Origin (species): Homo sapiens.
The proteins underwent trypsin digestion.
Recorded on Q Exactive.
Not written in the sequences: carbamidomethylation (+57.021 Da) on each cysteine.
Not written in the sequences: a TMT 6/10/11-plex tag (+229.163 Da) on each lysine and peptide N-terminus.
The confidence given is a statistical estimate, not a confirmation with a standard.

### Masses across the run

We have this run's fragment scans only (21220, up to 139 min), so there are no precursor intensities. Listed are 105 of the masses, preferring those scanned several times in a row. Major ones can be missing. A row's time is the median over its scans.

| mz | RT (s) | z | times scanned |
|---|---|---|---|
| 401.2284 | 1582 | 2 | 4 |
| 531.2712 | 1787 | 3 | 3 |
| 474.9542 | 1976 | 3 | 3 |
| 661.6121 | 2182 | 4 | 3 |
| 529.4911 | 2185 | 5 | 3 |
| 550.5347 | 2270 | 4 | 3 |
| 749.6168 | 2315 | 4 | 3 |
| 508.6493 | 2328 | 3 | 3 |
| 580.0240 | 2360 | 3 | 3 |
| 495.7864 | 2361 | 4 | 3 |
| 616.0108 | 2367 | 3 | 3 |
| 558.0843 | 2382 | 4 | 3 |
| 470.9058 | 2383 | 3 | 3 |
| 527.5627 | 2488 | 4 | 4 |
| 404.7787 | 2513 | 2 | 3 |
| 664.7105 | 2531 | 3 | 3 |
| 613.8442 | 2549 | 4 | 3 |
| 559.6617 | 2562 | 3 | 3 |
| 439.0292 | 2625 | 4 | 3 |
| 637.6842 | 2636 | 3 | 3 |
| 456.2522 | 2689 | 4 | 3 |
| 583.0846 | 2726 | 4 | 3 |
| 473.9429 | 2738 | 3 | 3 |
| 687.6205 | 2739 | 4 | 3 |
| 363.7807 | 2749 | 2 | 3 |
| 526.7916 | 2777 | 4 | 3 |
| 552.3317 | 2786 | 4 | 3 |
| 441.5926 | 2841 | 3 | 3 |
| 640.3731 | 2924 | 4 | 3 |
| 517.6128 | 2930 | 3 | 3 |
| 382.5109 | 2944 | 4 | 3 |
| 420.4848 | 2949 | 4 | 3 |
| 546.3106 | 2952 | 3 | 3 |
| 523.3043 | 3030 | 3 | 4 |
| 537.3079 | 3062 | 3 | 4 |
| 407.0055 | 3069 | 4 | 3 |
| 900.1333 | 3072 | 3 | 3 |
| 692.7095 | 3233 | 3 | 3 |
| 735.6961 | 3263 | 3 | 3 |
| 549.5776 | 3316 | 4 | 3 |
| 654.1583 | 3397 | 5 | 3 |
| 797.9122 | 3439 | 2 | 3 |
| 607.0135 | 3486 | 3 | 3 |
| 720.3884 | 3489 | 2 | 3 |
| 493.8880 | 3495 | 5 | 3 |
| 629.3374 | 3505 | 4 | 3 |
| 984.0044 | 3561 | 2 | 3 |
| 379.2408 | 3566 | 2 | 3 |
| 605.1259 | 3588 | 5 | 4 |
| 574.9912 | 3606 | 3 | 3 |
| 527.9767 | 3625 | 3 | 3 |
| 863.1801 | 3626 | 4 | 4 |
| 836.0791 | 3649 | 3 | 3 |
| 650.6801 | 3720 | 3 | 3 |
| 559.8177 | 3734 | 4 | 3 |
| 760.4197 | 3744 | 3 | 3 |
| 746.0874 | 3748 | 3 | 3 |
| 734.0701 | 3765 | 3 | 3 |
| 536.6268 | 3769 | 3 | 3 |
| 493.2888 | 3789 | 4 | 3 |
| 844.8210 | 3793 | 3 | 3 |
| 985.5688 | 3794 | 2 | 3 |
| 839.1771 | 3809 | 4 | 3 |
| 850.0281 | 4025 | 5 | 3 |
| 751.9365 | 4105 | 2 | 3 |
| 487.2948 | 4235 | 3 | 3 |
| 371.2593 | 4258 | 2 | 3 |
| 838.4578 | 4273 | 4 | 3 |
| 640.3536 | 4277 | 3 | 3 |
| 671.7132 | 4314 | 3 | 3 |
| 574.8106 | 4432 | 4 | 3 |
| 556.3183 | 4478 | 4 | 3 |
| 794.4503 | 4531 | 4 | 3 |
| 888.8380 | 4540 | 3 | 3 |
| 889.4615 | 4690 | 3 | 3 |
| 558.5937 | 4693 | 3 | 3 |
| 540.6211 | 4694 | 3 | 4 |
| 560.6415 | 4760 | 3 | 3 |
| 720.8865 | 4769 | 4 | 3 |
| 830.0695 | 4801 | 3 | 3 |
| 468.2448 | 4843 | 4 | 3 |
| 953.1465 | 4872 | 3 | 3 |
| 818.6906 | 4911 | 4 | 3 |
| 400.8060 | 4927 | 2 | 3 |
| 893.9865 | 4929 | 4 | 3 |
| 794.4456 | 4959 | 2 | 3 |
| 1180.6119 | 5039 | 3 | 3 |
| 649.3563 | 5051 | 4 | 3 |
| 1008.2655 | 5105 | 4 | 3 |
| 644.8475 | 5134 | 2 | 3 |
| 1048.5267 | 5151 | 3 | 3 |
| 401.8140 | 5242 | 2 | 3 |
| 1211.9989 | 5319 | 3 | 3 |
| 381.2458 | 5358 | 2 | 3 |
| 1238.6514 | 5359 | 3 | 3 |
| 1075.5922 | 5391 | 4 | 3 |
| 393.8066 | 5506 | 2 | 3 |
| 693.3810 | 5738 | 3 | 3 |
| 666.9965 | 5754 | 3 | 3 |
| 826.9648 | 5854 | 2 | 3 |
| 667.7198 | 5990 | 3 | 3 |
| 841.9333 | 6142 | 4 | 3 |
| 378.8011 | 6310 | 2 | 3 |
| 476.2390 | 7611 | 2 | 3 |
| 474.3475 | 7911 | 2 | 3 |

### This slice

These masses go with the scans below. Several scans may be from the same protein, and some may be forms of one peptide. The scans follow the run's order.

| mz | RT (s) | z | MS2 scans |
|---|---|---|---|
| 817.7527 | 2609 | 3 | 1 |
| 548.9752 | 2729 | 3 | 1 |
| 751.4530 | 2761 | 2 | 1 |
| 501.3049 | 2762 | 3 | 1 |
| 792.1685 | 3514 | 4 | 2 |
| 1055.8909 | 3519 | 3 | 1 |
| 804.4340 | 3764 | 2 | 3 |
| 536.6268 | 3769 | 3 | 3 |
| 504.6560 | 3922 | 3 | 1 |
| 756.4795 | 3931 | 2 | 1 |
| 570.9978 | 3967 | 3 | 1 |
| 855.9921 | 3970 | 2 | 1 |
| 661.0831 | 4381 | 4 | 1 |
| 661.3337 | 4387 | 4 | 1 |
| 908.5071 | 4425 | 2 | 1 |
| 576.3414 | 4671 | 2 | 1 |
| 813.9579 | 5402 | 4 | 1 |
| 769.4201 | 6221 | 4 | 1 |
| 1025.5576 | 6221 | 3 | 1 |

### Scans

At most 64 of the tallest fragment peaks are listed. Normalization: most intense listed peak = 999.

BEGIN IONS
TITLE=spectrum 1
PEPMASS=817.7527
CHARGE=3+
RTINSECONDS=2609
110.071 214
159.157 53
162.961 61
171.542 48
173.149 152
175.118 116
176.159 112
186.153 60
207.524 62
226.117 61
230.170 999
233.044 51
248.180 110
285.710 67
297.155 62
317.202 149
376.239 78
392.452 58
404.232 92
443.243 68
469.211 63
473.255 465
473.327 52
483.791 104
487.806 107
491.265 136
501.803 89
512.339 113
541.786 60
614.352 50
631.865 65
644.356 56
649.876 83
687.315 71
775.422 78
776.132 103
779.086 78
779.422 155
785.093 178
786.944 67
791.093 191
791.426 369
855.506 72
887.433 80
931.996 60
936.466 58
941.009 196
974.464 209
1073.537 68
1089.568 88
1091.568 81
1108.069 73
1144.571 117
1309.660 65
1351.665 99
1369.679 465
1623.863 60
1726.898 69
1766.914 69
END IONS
Ions assigned:
whole tag	230.170
y13+	1369.679
b3-H3PO4+	473.255
immonium H	110.071
y9+	974.464
y16++	941.009
p-H3PO4+++	785.093
b1+	317.202
y11+	1144.571
y1+	175.118
internal PGK	512.339
y13-H2O+	1351.665
b2+	404.232
y8+	887.433
a2+	376.239
y6+	687.315
y10+	1073.537
y4-NH3+	469.211
internal PQA	297.155
y16-H2O++	931.996
b6++	541.786
Likeliest peptide: SSS(ph)PGKPQAVSSLNSSHSR (0.98)
From: AF4/FMR2 family member 4 (AFF4, Q9UHB7)

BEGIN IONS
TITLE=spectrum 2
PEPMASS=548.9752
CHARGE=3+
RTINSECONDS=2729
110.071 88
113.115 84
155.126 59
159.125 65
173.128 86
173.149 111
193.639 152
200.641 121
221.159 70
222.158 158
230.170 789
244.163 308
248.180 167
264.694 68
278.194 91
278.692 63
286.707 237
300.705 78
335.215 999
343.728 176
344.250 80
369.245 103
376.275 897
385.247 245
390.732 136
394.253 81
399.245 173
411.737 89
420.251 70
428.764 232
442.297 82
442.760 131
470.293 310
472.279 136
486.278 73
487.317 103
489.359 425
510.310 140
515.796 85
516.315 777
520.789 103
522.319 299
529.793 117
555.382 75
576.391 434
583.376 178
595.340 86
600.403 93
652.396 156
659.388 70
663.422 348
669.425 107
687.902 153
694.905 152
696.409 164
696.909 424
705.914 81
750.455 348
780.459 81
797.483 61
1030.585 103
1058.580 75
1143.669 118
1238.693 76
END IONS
Ions assigned:
b4-H3PO4++	335.215
y1+	376.275
whole tag	230.170
p-H3PO4+++	516.315
y3+	576.391
y2+	489.359
y5+	750.455
y4+	663.422
b2-NH3+	470.293
b2++	244.163
b3-NH3+	583.376
b5-H3PO4++	399.245
b1++	193.639
b6-H3PO4++	442.760
b8-H3PO4++	529.793
b4-H3PO4+	669.425
b2+	487.317
b3+	600.403
b3++	300.705
b8-H3PO4+	1058.580
b7-H3PO4++	486.278
b5-H3PO4+	797.483
Likeliest peptide: RTIS(ph)QSSSLK (0.99)
From: AF4/FMR2 family member 4 (AFF4, Q9UHB7)

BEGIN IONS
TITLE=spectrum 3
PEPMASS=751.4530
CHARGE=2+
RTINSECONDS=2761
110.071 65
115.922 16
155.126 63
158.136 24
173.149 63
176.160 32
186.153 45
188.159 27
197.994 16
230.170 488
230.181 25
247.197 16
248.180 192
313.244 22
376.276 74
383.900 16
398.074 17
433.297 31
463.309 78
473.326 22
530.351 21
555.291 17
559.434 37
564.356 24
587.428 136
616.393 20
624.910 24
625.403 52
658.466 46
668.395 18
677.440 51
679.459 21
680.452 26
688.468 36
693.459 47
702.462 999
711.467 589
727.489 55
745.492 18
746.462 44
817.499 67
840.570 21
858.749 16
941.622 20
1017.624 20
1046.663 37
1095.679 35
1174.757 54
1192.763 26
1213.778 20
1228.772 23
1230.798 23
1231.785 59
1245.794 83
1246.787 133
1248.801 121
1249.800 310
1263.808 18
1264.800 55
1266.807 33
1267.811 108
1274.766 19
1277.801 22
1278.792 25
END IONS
Ions assigned:
p-H3PO4++	702.462
whole tag	230.170
b1+	587.428
y2+	463.309
y1+	376.276
y6-H3PO4+	817.499
b3-H3PO4+	727.489
y4+	677.440
b2+	658.466
y5-H3PO4+	746.462
a1+	559.434
y3+	564.356
b4-H3PO4+	840.570
b5-H3PO4+	941.622
Likeliest peptide: KAS(ph)ITSK (0.65) or KAS(ph)LTSK (0.35)
The sequence fits with Ile and with Leu.
From: Biorientation of chromosomes in cell division protein 1-like 1 (BOD1L1, Q8NFC6) (or a close relative)

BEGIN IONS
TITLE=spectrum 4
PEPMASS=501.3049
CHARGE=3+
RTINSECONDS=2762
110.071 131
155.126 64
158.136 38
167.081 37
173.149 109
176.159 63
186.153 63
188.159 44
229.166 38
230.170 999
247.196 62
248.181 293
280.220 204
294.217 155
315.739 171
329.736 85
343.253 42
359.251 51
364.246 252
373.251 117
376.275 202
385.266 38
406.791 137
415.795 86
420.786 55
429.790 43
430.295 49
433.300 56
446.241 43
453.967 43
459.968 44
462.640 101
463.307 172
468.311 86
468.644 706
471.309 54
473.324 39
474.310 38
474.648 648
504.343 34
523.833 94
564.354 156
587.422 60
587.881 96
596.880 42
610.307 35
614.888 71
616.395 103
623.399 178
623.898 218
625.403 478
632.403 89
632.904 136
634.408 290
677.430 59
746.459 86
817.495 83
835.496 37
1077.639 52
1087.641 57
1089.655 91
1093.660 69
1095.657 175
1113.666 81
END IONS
Ions assigned:
whole tag	230.170
p-H3PO4+++	468.644
b3-H3PO4++	364.246
y1+	376.275
y2+	463.307
y3+	564.354
b1++	294.217
y5-H3PO4+	746.459
b2++	329.736
y6-H3PO4+	817.495
b1+	587.422
b4-H3PO4++	420.786
b5-H3PO4++	471.309
y1-NH3+	359.251
Likeliest peptide: KAS(ph)LTSK (0.95)
From: Biorientation of chromosomes in cell division protein 1-like 1 (BOD1L1, Q8NFC6) (or a close relative)

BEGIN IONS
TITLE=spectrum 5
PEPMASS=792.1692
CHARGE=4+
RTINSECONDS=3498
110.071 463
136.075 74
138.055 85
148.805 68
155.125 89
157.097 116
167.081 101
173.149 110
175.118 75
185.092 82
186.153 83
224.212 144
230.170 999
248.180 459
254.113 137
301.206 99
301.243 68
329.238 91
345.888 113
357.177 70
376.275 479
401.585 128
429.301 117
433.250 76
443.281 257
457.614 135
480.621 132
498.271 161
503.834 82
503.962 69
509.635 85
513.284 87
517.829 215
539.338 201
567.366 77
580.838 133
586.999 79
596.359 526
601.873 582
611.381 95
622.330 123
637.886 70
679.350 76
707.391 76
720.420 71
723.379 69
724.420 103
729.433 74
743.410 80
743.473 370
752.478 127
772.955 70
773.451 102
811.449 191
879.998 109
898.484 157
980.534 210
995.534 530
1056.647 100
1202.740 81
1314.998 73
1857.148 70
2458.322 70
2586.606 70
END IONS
Ions assigned:
whole tag	230.170
b7-H3PO4++	601.873
y7+	995.534
y3+	596.359
y1+	376.275
immonium H	110.071
b2+	443.281
b5++	517.829
b15-H3PO4++	980.534
y2+	539.338
y5+	811.449
y7++	498.271
y6+	898.484
internal PS-CO	157.097
b13-H3PO4++	879.998
y4+	724.420
b11-H3PO4++ isotope	773.451
internal PS-H2O	167.081
b1+	329.238
internal PS	185.092
b7-H3PO4+	1202.740
b6++	567.366
y4-NH3+	707.391
b10-H3PO4++	729.433
immonium Y	136.075
b11-H3PO4++	772.955
a1+	301.243
Likeliest peptide: VNPHKVS(ph)PASSVDSNIPSSQGYK (0.98)
From: AF4/FMR2 family member 4 (AFF4, Q9UHB7)

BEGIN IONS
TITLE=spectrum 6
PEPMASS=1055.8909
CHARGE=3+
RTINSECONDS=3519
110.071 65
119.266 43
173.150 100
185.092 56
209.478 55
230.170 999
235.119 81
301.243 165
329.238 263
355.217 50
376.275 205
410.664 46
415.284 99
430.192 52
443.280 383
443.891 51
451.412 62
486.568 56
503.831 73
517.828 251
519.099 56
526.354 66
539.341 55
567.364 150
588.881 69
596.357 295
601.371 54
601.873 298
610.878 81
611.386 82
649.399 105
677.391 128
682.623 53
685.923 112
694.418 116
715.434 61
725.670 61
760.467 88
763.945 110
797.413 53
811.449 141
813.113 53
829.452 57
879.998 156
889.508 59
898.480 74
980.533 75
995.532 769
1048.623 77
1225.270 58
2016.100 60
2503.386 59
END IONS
Same neutral mass as scan 5, in a different charge state and at about the same time. Shared peaks include scan 5's b5++, b6++, y1+, y2+, y3+, y5+, y6+ and y7+.
Ions assigned:
whole tag	230.170
y7+	995.532
b2+	443.280
b7-H3PO4++	601.873
y3+	596.357
b1+	329.238
b5++	517.828
y1+	376.275
a1+	301.243
b13-H3PO4++	879.998
b6++	567.364
y5+	811.449
b4+	677.391
b9-H3PO4++	685.923
a4+	649.399
a2+	415.284
internal PH	235.119
b15-H3PO4++	980.533
y6+	898.480
immonium H	110.071
internal PS	185.092
y2+	539.341
internal DSNI	430.192
Likeliest peptide: VNPHKVS(ph)PASSVDSNIPSSQGYK (0.90)
From: AF4/FMR2 family member 4 (AFF4, Q9UHB7)

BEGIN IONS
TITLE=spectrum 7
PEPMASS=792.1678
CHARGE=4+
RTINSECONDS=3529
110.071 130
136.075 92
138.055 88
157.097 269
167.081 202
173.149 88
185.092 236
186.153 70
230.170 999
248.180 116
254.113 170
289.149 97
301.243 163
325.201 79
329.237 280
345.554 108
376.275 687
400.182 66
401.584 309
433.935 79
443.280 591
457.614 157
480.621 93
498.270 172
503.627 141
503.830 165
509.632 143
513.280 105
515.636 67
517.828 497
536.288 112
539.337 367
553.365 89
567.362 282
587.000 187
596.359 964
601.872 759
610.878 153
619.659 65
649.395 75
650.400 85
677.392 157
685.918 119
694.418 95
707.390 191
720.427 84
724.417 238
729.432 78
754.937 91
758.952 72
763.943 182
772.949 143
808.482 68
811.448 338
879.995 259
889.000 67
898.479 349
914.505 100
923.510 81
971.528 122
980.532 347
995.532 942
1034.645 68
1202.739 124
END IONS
Same precursor as scan 5. Shared peaks include scan 5's y1+, y2+, y3+, y4+, y5+, y6+, y7+ and y7++.
Ions assigned:
whole tag	230.170
y3+	596.359
y7+	995.532
b7-H3PO4++	601.872
y1+	376.275
b2+	443.280
b5++	517.828
y2+	539.337
y6+	898.479
b15-H3PO4++	980.532
y5+	811.448
b6++	567.362
b1+	329.237
internal PS-CO	157.097
b13-H3PO4++	879.995
y4+	724.417
internal PS	185.092
internal PS-H2O	167.081
y4-NH3+	707.390
y7++	498.270
a1+	301.243
b4+	677.392
b11-H3PO4++	772.949
immonium H	110.071
b7-H3PO4+	1202.739
b9-H3PO4++	685.918
b5+++	345.554
immonium Y	136.075
b8-H3PO4++	650.400
b14-H3PO4++	923.510
b10-H3PO4++	729.432
a4+	649.395
b5+	1034.645
internal PSSQ	400.182
b13+++	619.659
Likeliest peptide: VNPHKVS(ph)PASSVDSNIPSSQGYK (0.99)
From: AF4/FMR2 family member 4 (AFF4, Q9UHB7)

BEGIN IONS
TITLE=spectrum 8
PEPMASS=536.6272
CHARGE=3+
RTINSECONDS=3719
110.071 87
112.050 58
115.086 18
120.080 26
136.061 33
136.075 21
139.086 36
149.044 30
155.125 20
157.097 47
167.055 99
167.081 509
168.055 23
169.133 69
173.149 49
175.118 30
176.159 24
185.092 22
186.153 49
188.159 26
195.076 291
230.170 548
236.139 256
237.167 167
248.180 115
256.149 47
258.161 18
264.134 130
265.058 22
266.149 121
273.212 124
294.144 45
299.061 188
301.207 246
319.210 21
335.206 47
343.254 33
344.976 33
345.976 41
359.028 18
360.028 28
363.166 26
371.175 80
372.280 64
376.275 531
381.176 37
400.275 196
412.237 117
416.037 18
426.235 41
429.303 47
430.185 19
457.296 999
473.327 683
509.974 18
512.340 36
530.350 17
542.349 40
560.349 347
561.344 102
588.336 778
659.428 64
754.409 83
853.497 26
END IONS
Ions assigned:
b3+	457.296
b4+	588.336
y2+	473.327
whole tag	230.170
y1+	376.275
internal SP-H2O	167.081
b1+	301.207
b2+	400.275
y2++	237.167
a1+	273.212
b6-H3PO4+	754.409
a2+	372.280
y4+	659.428
a3+	429.303
internal VG	157.097
y3-H2O+	542.349
internal SP	185.092
internal PS(ph)	265.058
Likeliest peptide: AVGMPS(ph)PVSPK (0.99)
From: AF4/FMR2 family member 4 (AFF4, Q9UHB7)

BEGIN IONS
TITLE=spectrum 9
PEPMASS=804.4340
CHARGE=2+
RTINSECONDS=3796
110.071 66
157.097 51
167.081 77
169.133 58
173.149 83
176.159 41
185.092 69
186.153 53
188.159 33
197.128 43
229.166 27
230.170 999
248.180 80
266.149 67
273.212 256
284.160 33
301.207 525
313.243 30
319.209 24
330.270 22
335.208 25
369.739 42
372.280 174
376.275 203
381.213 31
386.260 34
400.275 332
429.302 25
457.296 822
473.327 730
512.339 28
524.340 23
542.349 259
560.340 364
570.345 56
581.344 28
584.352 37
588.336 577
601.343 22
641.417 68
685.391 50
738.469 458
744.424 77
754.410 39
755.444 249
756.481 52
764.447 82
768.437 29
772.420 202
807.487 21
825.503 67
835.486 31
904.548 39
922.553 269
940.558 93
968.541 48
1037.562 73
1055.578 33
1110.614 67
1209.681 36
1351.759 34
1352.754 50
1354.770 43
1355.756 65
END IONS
Same neutral mass as scan 8, in a different charge state. A modification may sit on another residue here, which would move the fragments between the two sites. Recurring here: scan 8's b1+, b2+, b3+, b4+, y1+ and y2+.
Ions assigned:
whole tag	230.170
b3+	457.296
y2+	473.327
b4+	588.336
b1+	301.207
y5-H3PO4+	738.469
a4+	560.340
b2+	400.275
y7-H3PO4+	922.553
y3-H3PO4+	542.349
a1+	273.212
p-H3PO4++	755.444
y1+	376.275
b6+	772.420
a2+	372.280
a6+	744.424
internal PS-H2O	167.081
b9-H3PO4+	1037.562
internal PS	185.092
y4-H3PO4+	641.417
y6-H3PO4+	825.503
y9-H3PO4+	1110.614
internal SPV-H2O	266.149
internal PV-CO	169.133
internal VG	157.097
b5+	685.391
b8+	968.541
internal PV	197.128
y5-H3PO4++	369.739
b6-H2O+	754.410
y10-H3PO4+	1209.681
internal SPV	284.160
internal PSPV	381.213
a3+	429.302
Likeliest peptide: AVGMPSPVS(ph)PK (0.99)
From: AF4/FMR2 family member 4 (AFF4, Q9UHB7)

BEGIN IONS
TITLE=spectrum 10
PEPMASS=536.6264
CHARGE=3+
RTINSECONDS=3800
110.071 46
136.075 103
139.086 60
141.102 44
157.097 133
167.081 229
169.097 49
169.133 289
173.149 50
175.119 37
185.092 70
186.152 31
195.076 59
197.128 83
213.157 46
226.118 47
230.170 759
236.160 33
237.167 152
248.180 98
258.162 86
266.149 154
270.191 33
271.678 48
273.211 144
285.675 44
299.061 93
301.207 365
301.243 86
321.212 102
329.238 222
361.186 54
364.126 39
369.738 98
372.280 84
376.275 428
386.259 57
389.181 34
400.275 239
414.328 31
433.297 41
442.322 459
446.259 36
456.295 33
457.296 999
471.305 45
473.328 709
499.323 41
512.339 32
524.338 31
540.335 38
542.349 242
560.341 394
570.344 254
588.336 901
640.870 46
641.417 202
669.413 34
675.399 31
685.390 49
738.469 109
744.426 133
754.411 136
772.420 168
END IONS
The same precursor as scan 8. A modification may sit on another residue here, which would move the fragments between the two sites. The peaks in common include that scan's b1+, b2+, b3+, b4+, y1+, y2+ and y2++.
Ions assigned:
b3+	457.296
b4+	588.336
whole tag	230.170
y2+	473.328
y1+	376.275
a4+	560.341
b1+	301.207
internal PV-CO	169.133
y3-H3PO4+	542.349
b2+	400.275
internal PS-H2O	167.081
y4-H3PO4+	641.417
b6+	772.420
y2++	237.167
a1+	273.211
b6-H2O+	754.411
internal VG	157.097
a6+	744.426
y5-H3PO4+	738.469
y4-H3PO4++	321.212
y5-H3PO4++	369.738
a2+	372.280
internal PV	197.128
internal PS	185.092
b5+	685.390
y3-H3PO4++	271.678
internal PVS(ph)	364.126
Likeliest peptide: AVGMPSPVS(ph)PK (0.99)
From: AF4/FMR2 family member 4 (AFF4, Q9UHB7)

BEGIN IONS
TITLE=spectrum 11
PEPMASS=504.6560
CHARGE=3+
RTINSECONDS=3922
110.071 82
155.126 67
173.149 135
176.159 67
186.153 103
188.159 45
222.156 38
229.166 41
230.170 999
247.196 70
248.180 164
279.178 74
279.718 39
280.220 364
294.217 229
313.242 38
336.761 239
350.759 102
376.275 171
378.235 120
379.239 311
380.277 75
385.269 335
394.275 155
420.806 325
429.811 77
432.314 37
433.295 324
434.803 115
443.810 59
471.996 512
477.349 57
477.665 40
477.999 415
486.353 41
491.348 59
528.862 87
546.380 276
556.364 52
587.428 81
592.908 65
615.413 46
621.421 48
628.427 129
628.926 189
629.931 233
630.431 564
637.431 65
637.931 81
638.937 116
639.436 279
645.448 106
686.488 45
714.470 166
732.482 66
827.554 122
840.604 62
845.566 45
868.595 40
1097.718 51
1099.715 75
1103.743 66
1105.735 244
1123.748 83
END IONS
Ions assigned:
whole tag	230.170
p-H3PO4+++	471.996
b3-H3PO4++	385.269
y2+	433.295
y3+	546.380
b1++	294.217
y1+	376.275
y5-H3PO4+	714.470
y4-NH3+	628.427
y6-H3PO4+	827.554
b4-H3PO4++	434.803
y4+	645.448
b2++	350.759
b1+	587.428
b5-H3PO4++	491.348
b4-H3PO4+	868.595
Likeliest peptide: KIS(ph)VLGK (0.50) or KLS(ph)VLGK (0.50)
The sequence fits with Ile and with Leu.
From: Biorientation of chromosomes in cell division protein 1-like 1 (BOD1L1, Q8NFC6) (or a close relative)

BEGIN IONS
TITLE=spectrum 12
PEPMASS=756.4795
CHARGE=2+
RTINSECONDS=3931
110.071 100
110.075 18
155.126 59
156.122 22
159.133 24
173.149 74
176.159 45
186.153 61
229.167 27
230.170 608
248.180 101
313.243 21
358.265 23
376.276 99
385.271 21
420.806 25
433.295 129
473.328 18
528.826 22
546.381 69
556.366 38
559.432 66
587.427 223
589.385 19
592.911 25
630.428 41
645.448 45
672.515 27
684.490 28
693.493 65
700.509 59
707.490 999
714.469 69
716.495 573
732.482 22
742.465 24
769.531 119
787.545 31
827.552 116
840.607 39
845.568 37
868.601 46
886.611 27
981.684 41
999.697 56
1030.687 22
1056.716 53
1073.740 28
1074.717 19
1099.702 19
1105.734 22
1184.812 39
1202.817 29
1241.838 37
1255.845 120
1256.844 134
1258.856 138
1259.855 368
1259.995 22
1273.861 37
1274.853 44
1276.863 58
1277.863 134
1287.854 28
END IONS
Ions assigned:
p-H3PO4++	707.490
whole tag	230.170
b1+	587.427
y2+	433.295
b3-H3PO4+	769.531
y6-H3PO4+	827.552
y1+	376.276
y5-H3PO4+	714.469
y3+	546.381
a1+	559.432
b2+	700.509
b4-H3PO4+	868.601
y4+	645.448
b5-H3PO4+	981.684
a2+	672.515
y1-H2O+	358.265
Likeliest peptide: KLS(ph)VLGK (0.75) or KIS(ph)VLGK (0.25)
The sequence fits with Ile and with Leu.
From: Biorientation of chromosomes in cell division protein 1-like 1 (BOD1L1, Q8NFC6) (or a close relative)

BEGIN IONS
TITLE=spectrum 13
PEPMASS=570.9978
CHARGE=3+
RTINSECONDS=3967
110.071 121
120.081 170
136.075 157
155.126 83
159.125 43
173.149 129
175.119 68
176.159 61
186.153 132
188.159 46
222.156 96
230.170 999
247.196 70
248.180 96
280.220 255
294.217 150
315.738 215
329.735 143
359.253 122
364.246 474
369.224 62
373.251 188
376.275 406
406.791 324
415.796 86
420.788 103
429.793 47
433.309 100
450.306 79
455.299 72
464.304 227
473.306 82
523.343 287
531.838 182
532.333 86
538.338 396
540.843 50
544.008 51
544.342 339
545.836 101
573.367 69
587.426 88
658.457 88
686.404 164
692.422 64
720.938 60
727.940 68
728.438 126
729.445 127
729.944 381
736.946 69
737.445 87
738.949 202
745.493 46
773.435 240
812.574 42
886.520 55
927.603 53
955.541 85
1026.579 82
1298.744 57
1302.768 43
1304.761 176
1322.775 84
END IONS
Ions assigned:
whole tag	230.170
b3-H3PO4++	364.246
y1+	376.275
p-H3PO4+++	538.338
y2+	523.343
y4+	773.435
b5-H3PO4++	464.304
immonium F	120.081
y3+	686.404
immonium Y	136.075
b1++	294.217
b2++	329.735
b4-H3PO4++	420.788
b6-H3PO4++	545.836
b1+	587.426
b2+	658.457
y6-H3PO4+	955.541
y7-H3PO4+	1026.579
y5+	886.520
b5-H3PO4+	927.603
Likeliest peptide: KAS(ph)ISYFK (0.95)
From: SWI/SNF-related matrix-associated actin-dependent regulator of chromatin subfamily A containing DEAD/H box 1 (SMARCAD1, Q9H4L7)

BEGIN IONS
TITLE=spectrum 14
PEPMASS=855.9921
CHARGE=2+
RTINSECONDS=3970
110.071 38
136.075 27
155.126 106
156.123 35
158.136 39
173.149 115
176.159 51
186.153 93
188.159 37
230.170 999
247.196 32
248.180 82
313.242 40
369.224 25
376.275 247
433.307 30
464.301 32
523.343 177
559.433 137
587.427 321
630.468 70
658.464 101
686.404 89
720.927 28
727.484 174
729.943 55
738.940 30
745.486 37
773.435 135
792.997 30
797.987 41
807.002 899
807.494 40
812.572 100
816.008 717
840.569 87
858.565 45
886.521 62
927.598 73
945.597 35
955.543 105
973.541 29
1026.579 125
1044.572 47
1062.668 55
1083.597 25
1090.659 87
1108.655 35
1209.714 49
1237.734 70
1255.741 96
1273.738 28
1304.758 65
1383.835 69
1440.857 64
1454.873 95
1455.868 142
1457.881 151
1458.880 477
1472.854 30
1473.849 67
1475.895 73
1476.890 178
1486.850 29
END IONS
The same neutral mass as scan 13, in a different charge state and at about the same time. Shared peaks include that scan's b1+, b2+, y1+, y2+, y3+, y4+ and y5+.
Ions assigned:
whole tag	230.170
p-H3PO4++	807.002
b1+	587.427
y1+	376.275
y2+	523.343
b3-H3PO4+	727.484
a1+	559.433
y4+	773.435
y7-H3PO4+	1026.579
y6-H3PO4+	955.543
b2+	658.464
y3+	686.404
b4-H3PO4+	840.569
b6-H3PO4+	1090.659
b5-H3PO4+	927.598
a2+	630.468
b7-H3PO4+	1237.734
y5+	886.521
b5-H3PO4++	464.301
immonium Y	136.075
Likeliest peptide: KAS(ph)ISYFK (0.99)
From: SWI/SNF-related matrix-associated actin-dependent regulator of chromatin subfamily A containing DEAD/H box 1 (SMARCAD1, Q9H4L7)

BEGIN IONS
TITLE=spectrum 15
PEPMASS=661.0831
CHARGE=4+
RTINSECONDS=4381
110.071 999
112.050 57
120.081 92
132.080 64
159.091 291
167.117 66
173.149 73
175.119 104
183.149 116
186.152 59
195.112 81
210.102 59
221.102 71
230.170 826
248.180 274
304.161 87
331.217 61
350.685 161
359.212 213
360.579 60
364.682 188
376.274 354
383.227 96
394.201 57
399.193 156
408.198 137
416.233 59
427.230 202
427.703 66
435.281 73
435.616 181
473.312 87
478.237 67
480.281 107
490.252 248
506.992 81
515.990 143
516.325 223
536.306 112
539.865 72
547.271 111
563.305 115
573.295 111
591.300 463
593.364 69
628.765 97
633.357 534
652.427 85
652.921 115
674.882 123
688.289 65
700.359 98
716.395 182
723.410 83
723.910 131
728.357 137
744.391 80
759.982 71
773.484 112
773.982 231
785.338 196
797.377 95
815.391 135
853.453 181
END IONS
Ions assigned:
immonium H	110.071
whole tag	230.170
y3+	633.357
b3+	591.300
y1+	376.274
immonium W	159.091
b2+	490.252
b1+	359.212
y5-H3PO4++	427.230
b4++	364.682
y4-H3PO4+	716.395
y5-H3PO4+	853.453
b5-H2O++	399.193
b5++	408.198
b4+	728.357
b5+	815.391
y11-H3PO4++ isotope	723.910
y10-H3PO4++	674.882
a3+	563.305
y2+	536.306
internal PPLTA	480.281
a4+	700.359
internal PLTA	383.227
b5-H2O+	797.377
y11-H3PO4++	723.410
internal PP	195.112
internal PPLTAI	593.364
internal PP-CO	167.117
a1+	331.217
Likeliest peptide: EMTHSWPPPLTAIHT(ph)PCK (0.99)
From: AF4/FMR2 family member 4 (AFF4, Q9UHB7)

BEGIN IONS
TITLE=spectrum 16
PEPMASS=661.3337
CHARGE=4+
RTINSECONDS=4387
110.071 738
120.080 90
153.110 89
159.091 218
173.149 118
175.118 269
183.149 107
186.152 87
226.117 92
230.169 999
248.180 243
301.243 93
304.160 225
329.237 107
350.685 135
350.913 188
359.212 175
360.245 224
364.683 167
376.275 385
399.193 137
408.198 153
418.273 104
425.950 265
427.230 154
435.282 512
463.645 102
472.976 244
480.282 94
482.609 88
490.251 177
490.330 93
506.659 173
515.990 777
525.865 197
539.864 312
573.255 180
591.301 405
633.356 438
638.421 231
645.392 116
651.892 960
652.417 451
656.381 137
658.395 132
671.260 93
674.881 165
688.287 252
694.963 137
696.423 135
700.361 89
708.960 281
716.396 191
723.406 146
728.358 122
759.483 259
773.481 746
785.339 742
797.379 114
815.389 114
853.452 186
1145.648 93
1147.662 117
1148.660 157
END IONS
Ions assigned:
whole tag	230.169
immonium H	110.071
y3+	633.356
b3+	591.301
y1+	376.275
immonium W	159.091
y4-H3PO4+	716.396
y5-H3PO4+	853.452
b2+	490.251
b1+	359.212
b4++	364.683
y10-H3PO4++	674.881
y5-H3PO4++	427.230
b5++	408.198
y11-H3PO4++	723.406
b5-H2O++	399.193
b4+	728.358
b5-H2O+	797.379
b5+	815.389
internal PPLTA	480.282
a4+	700.361
Likeliest peptide: EMTHSWPPPLTAIHT(ph)PCK with an M+1 precursor (0.95)
From: AF4/FMR2 family member 4 (AFF4, Q9UHB7)

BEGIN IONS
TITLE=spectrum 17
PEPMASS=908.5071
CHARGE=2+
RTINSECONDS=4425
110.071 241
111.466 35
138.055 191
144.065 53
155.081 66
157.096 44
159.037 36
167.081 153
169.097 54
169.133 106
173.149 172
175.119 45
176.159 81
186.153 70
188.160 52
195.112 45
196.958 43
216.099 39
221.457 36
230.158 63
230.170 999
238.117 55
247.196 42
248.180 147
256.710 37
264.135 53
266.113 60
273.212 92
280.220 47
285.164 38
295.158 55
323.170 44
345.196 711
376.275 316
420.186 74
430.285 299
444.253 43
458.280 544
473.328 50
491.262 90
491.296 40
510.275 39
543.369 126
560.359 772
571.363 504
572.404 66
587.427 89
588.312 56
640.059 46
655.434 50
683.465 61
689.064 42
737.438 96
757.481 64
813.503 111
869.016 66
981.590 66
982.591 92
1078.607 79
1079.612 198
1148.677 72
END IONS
Ions assigned:
whole tag	230.170
y3+	560.359
b1+	345.196
b2+	458.280
b3+	571.363
y1+	376.275
a2+	430.285
a3+	543.369
y6+	813.503
b5-H3PO4+	737.438
internal GP	155.081
y8+	981.590
internal PA	169.097
internal PAGP	323.170
y8++	491.296
Likeliest peptide: DLLPS(ph)PAGPVPSK (0.99)
From: AF4/FMR2 family member 4 (AFF4, Q9UHB7)

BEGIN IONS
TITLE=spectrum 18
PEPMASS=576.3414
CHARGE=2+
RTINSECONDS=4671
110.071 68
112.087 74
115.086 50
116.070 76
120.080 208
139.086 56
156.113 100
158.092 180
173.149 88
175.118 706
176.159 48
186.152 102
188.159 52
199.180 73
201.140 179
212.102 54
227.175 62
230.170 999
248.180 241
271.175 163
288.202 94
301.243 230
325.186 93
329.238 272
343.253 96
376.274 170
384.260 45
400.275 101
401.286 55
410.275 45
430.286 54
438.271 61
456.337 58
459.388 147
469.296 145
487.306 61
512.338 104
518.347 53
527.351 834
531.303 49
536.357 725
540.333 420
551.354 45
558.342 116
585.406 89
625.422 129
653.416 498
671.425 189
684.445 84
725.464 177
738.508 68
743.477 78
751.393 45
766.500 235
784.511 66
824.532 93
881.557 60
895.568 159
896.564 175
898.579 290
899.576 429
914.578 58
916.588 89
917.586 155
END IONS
Ions assigned:
whole tag	230.170
p-H3PO4++	527.351
y1+	175.118
b5-H3PO4+	653.416
b4-H3PO4+	540.333
b6-H3PO4+	766.500
y1-NH3+	158.092
y2-NH3+	271.175
b3-H3PO4+	469.296
b2+	400.275
b1+	343.253
y2+	288.202
y5+	585.406
immonium R-NH3	112.087
y3+	401.286
b5+	751.393
y3-NH3+	384.260
Likeliest peptide: LGS(ph)ALLIR (0.99)
From: Collagen alpha-1(XIX) chain (COL19A1, Q14993)

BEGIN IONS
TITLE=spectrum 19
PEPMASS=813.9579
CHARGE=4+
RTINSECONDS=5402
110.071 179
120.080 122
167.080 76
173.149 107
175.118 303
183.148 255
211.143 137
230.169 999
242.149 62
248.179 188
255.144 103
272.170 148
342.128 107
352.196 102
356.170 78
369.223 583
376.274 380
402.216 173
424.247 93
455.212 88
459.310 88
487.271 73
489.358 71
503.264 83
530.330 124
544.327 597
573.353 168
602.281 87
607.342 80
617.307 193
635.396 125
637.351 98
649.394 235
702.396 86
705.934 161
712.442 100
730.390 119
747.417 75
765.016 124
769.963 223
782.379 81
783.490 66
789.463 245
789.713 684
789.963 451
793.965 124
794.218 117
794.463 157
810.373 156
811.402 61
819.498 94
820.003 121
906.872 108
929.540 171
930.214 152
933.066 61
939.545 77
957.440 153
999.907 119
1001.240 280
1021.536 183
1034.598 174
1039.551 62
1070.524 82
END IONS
Ions assigned:
whole tag	230.169
p-H3PO4++++ isotope	789.713
b6++	544.327
y3+	369.223
p-H3PO4++++ 2nd isotope	789.963
y1+	175.118
p-H3PO4++++	789.463
b8++	649.394
b10++	769.963
b4+	617.307
y10-H3PO4+	1021.536
y19-H3PO4++	1034.598
b2+	402.216
y17-H3PO4++	929.540
b9++	705.934
y2+	272.170
b11++ isotope	820.003
b5+	730.390
y2-NH3+	255.144
y3-NH3+	352.196
b11++	819.498
a5+	702.396
b3+	503.264
b13++	933.066
y8-H3PO4+	811.402
Likeliest peptide: GDTNIKPILQVINIRPITTGNS(ph)PPR (0.65) or GDTNIKPILQVINIRPITT(ph)GNSPPR (0.15) or GDTNIKPILQVINIRPIT(ph)TGNSPPR (0.15)
Same sequence; the site is what is uncertain.
From: Replication protein A 70 kDa DNA-binding subunit (RPA1, P27694)

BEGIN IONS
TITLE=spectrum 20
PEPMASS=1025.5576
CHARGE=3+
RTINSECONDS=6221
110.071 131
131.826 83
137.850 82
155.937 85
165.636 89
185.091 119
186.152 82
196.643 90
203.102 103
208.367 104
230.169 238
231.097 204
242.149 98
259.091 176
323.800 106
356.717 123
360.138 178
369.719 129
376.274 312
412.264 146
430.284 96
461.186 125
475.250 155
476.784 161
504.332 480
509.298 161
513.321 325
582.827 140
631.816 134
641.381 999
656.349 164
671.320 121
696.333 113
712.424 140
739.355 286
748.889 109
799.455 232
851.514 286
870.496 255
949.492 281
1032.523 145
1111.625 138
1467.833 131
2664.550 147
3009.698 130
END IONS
Ions assigned:
y2+	504.332
b3-H3PO4+	513.321
y1+	376.274
b4+	739.355
b6-H3PO4+	851.514
b6+	949.492
y6+	870.496
whole tag	230.169
y5+	799.455
internal TE	231.097
internal TEE	360.138
internal EE	259.091
b7-H2O+	1032.523
y4+	712.424
immonium H	110.071
y12+	1467.833
internal TTEE	461.186
y4++	356.717
internal PITTEE	671.320
internal TT-H2O	185.091
internal TT	203.102
internal LQ	242.149
b2+	430.284
Likeliest peptide: SLT(ph)QPITTEEVVIAATLQASAHQK (0.95)
From: a variant or close relative of Supervillin (SVIL, O95425)

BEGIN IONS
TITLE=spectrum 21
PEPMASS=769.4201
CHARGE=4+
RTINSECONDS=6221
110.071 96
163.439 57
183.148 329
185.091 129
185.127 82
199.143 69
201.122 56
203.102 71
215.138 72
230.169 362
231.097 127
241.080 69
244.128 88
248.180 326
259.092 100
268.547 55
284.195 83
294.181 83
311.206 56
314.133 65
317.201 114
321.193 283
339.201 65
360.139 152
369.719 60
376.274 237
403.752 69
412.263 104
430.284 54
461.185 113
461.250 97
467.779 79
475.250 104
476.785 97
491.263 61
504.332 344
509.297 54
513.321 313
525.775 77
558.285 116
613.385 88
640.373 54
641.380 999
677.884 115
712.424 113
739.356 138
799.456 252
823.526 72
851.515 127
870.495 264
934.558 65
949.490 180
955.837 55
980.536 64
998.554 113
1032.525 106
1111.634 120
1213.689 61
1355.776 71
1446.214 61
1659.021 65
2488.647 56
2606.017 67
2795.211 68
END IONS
Same neutral mass as scan 20, at another charge and at about the same time. Shared peaks include scan 20's b2+, b4+, b6+, y1+, y2+, y4+, y5+ and y6+.
Ions assigned:
b4-H3PO4+	641.380
whole tag	230.169
y2+	504.332
b3-H3PO4+	513.321
y6+	870.495
y5+	799.456
y1+	376.274
b6+	949.490
internal TEE	360.139
b4+	739.356
internal TT-H2O	185.091
b6-H3PO4+	851.515
internal TE	231.097
y8+	1111.634
y11++	677.884
b1+	317.201
y7+	998.554
y4+	712.424
internal TTEE	461.185
b7-H2O+	1032.525
internal EE	259.092
immonium H	110.071
internal AAT	244.128
internal VIA	284.195
internal IA	185.127
internal IT	215.138
internal TT	203.102
internal VV	199.143
internal EE-H2O	241.080
internal QPI	339.201
y7-H2O+	980.536
y7-NH3++	491.263
b2+	430.284
Likeliest peptide: SLT(ph)QPITTEEVVIAATLQASAHQK (0.99)
From: a variant or close relative of Supervillin (SVIL, O95425)

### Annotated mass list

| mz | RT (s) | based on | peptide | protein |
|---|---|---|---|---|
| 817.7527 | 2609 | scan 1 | SSS(ph)PGKPQAVSSLNSSHSR | AFF4 |
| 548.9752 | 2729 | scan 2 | RTIS(ph)QSSSLK | AFF4 |
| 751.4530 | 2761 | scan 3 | KAS(ph)ITSK (I or L uncertain) | BOD1L1 (or a close relative) |
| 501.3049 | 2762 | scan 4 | KAS(ph)LTSK | BOD1L1 (or a close relative) |
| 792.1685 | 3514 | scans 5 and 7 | VNPHKVS(ph)PASSVDSNIPSSQGYK | AFF4 |
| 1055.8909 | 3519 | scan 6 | VNPHKVS(ph)PASSVDSNIPSSQGYK | AFF4 |
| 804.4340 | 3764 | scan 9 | AVGMPSPVS(ph)PK | AFF4 |
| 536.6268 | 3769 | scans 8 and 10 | AVGMPSPVS(ph)PK | AFF4 |
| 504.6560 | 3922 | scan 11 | KIS(ph)VLGK (I or L uncertain) | BOD1L1 (or a close relative) |
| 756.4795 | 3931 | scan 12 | KLS(ph)VLGK (I or L uncertain) | BOD1L1 (or a close relative) |
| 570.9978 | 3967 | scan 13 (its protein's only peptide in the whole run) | KAS(ph)ISYFK | SMARCAD1 (rests on one peptide) |
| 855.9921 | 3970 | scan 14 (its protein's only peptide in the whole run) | KAS(ph)ISYFK | SMARCAD1 (rests on one peptide) |
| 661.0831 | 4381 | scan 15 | EMTHSWPPPLTAIHT(ph)PCK | AFF4 |
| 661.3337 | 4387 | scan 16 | EMTHSWPPPLTAIHT(ph)PCK with an M+1 precursor | AFF4 |
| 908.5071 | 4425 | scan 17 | DLLPS(ph)PAGPVPSK | AFF4 |
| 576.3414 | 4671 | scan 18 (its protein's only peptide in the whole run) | LGS(ph)ALLIR | COL19A1 (rests on one peptide) |
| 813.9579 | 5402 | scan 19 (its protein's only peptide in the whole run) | GDTNIKPILQVINIRPITTGNS(ph)PPR (site uncertain) | RPA1 (rests on one peptide) |
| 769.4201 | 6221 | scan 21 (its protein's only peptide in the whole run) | SLT(ph)QPITTEEVVIAATLQASAHQK | a variant or close relative of SVIL (rests on one peptide) |
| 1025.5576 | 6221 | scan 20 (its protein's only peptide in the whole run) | SLT(ph)QPITTEEVVIAATLQASAHQK | a variant or close relative of SVIL (rests on one peptide) |

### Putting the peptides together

- Scans 1, 2, 5, 6, 7, 8, 9, 10, 15, 16 and 17: 6 peptides of AF4/FMR2 family member 4 (AFF4, Q9UHB7). These scans cover residues 178-196, 322-339, 481-503, 810-822, 833-842 and 1050-1060 of its 1163 residues.
- Scans 3, 4, 11 and 12: 4 peptides of Biorientation of chromosomes in cell division protein 1-like 1 (BOD1L1, Q8NFC6). These scans cover residues 798-804 and 1357-1363 of its 3051 residues. Each could also come from a close relative.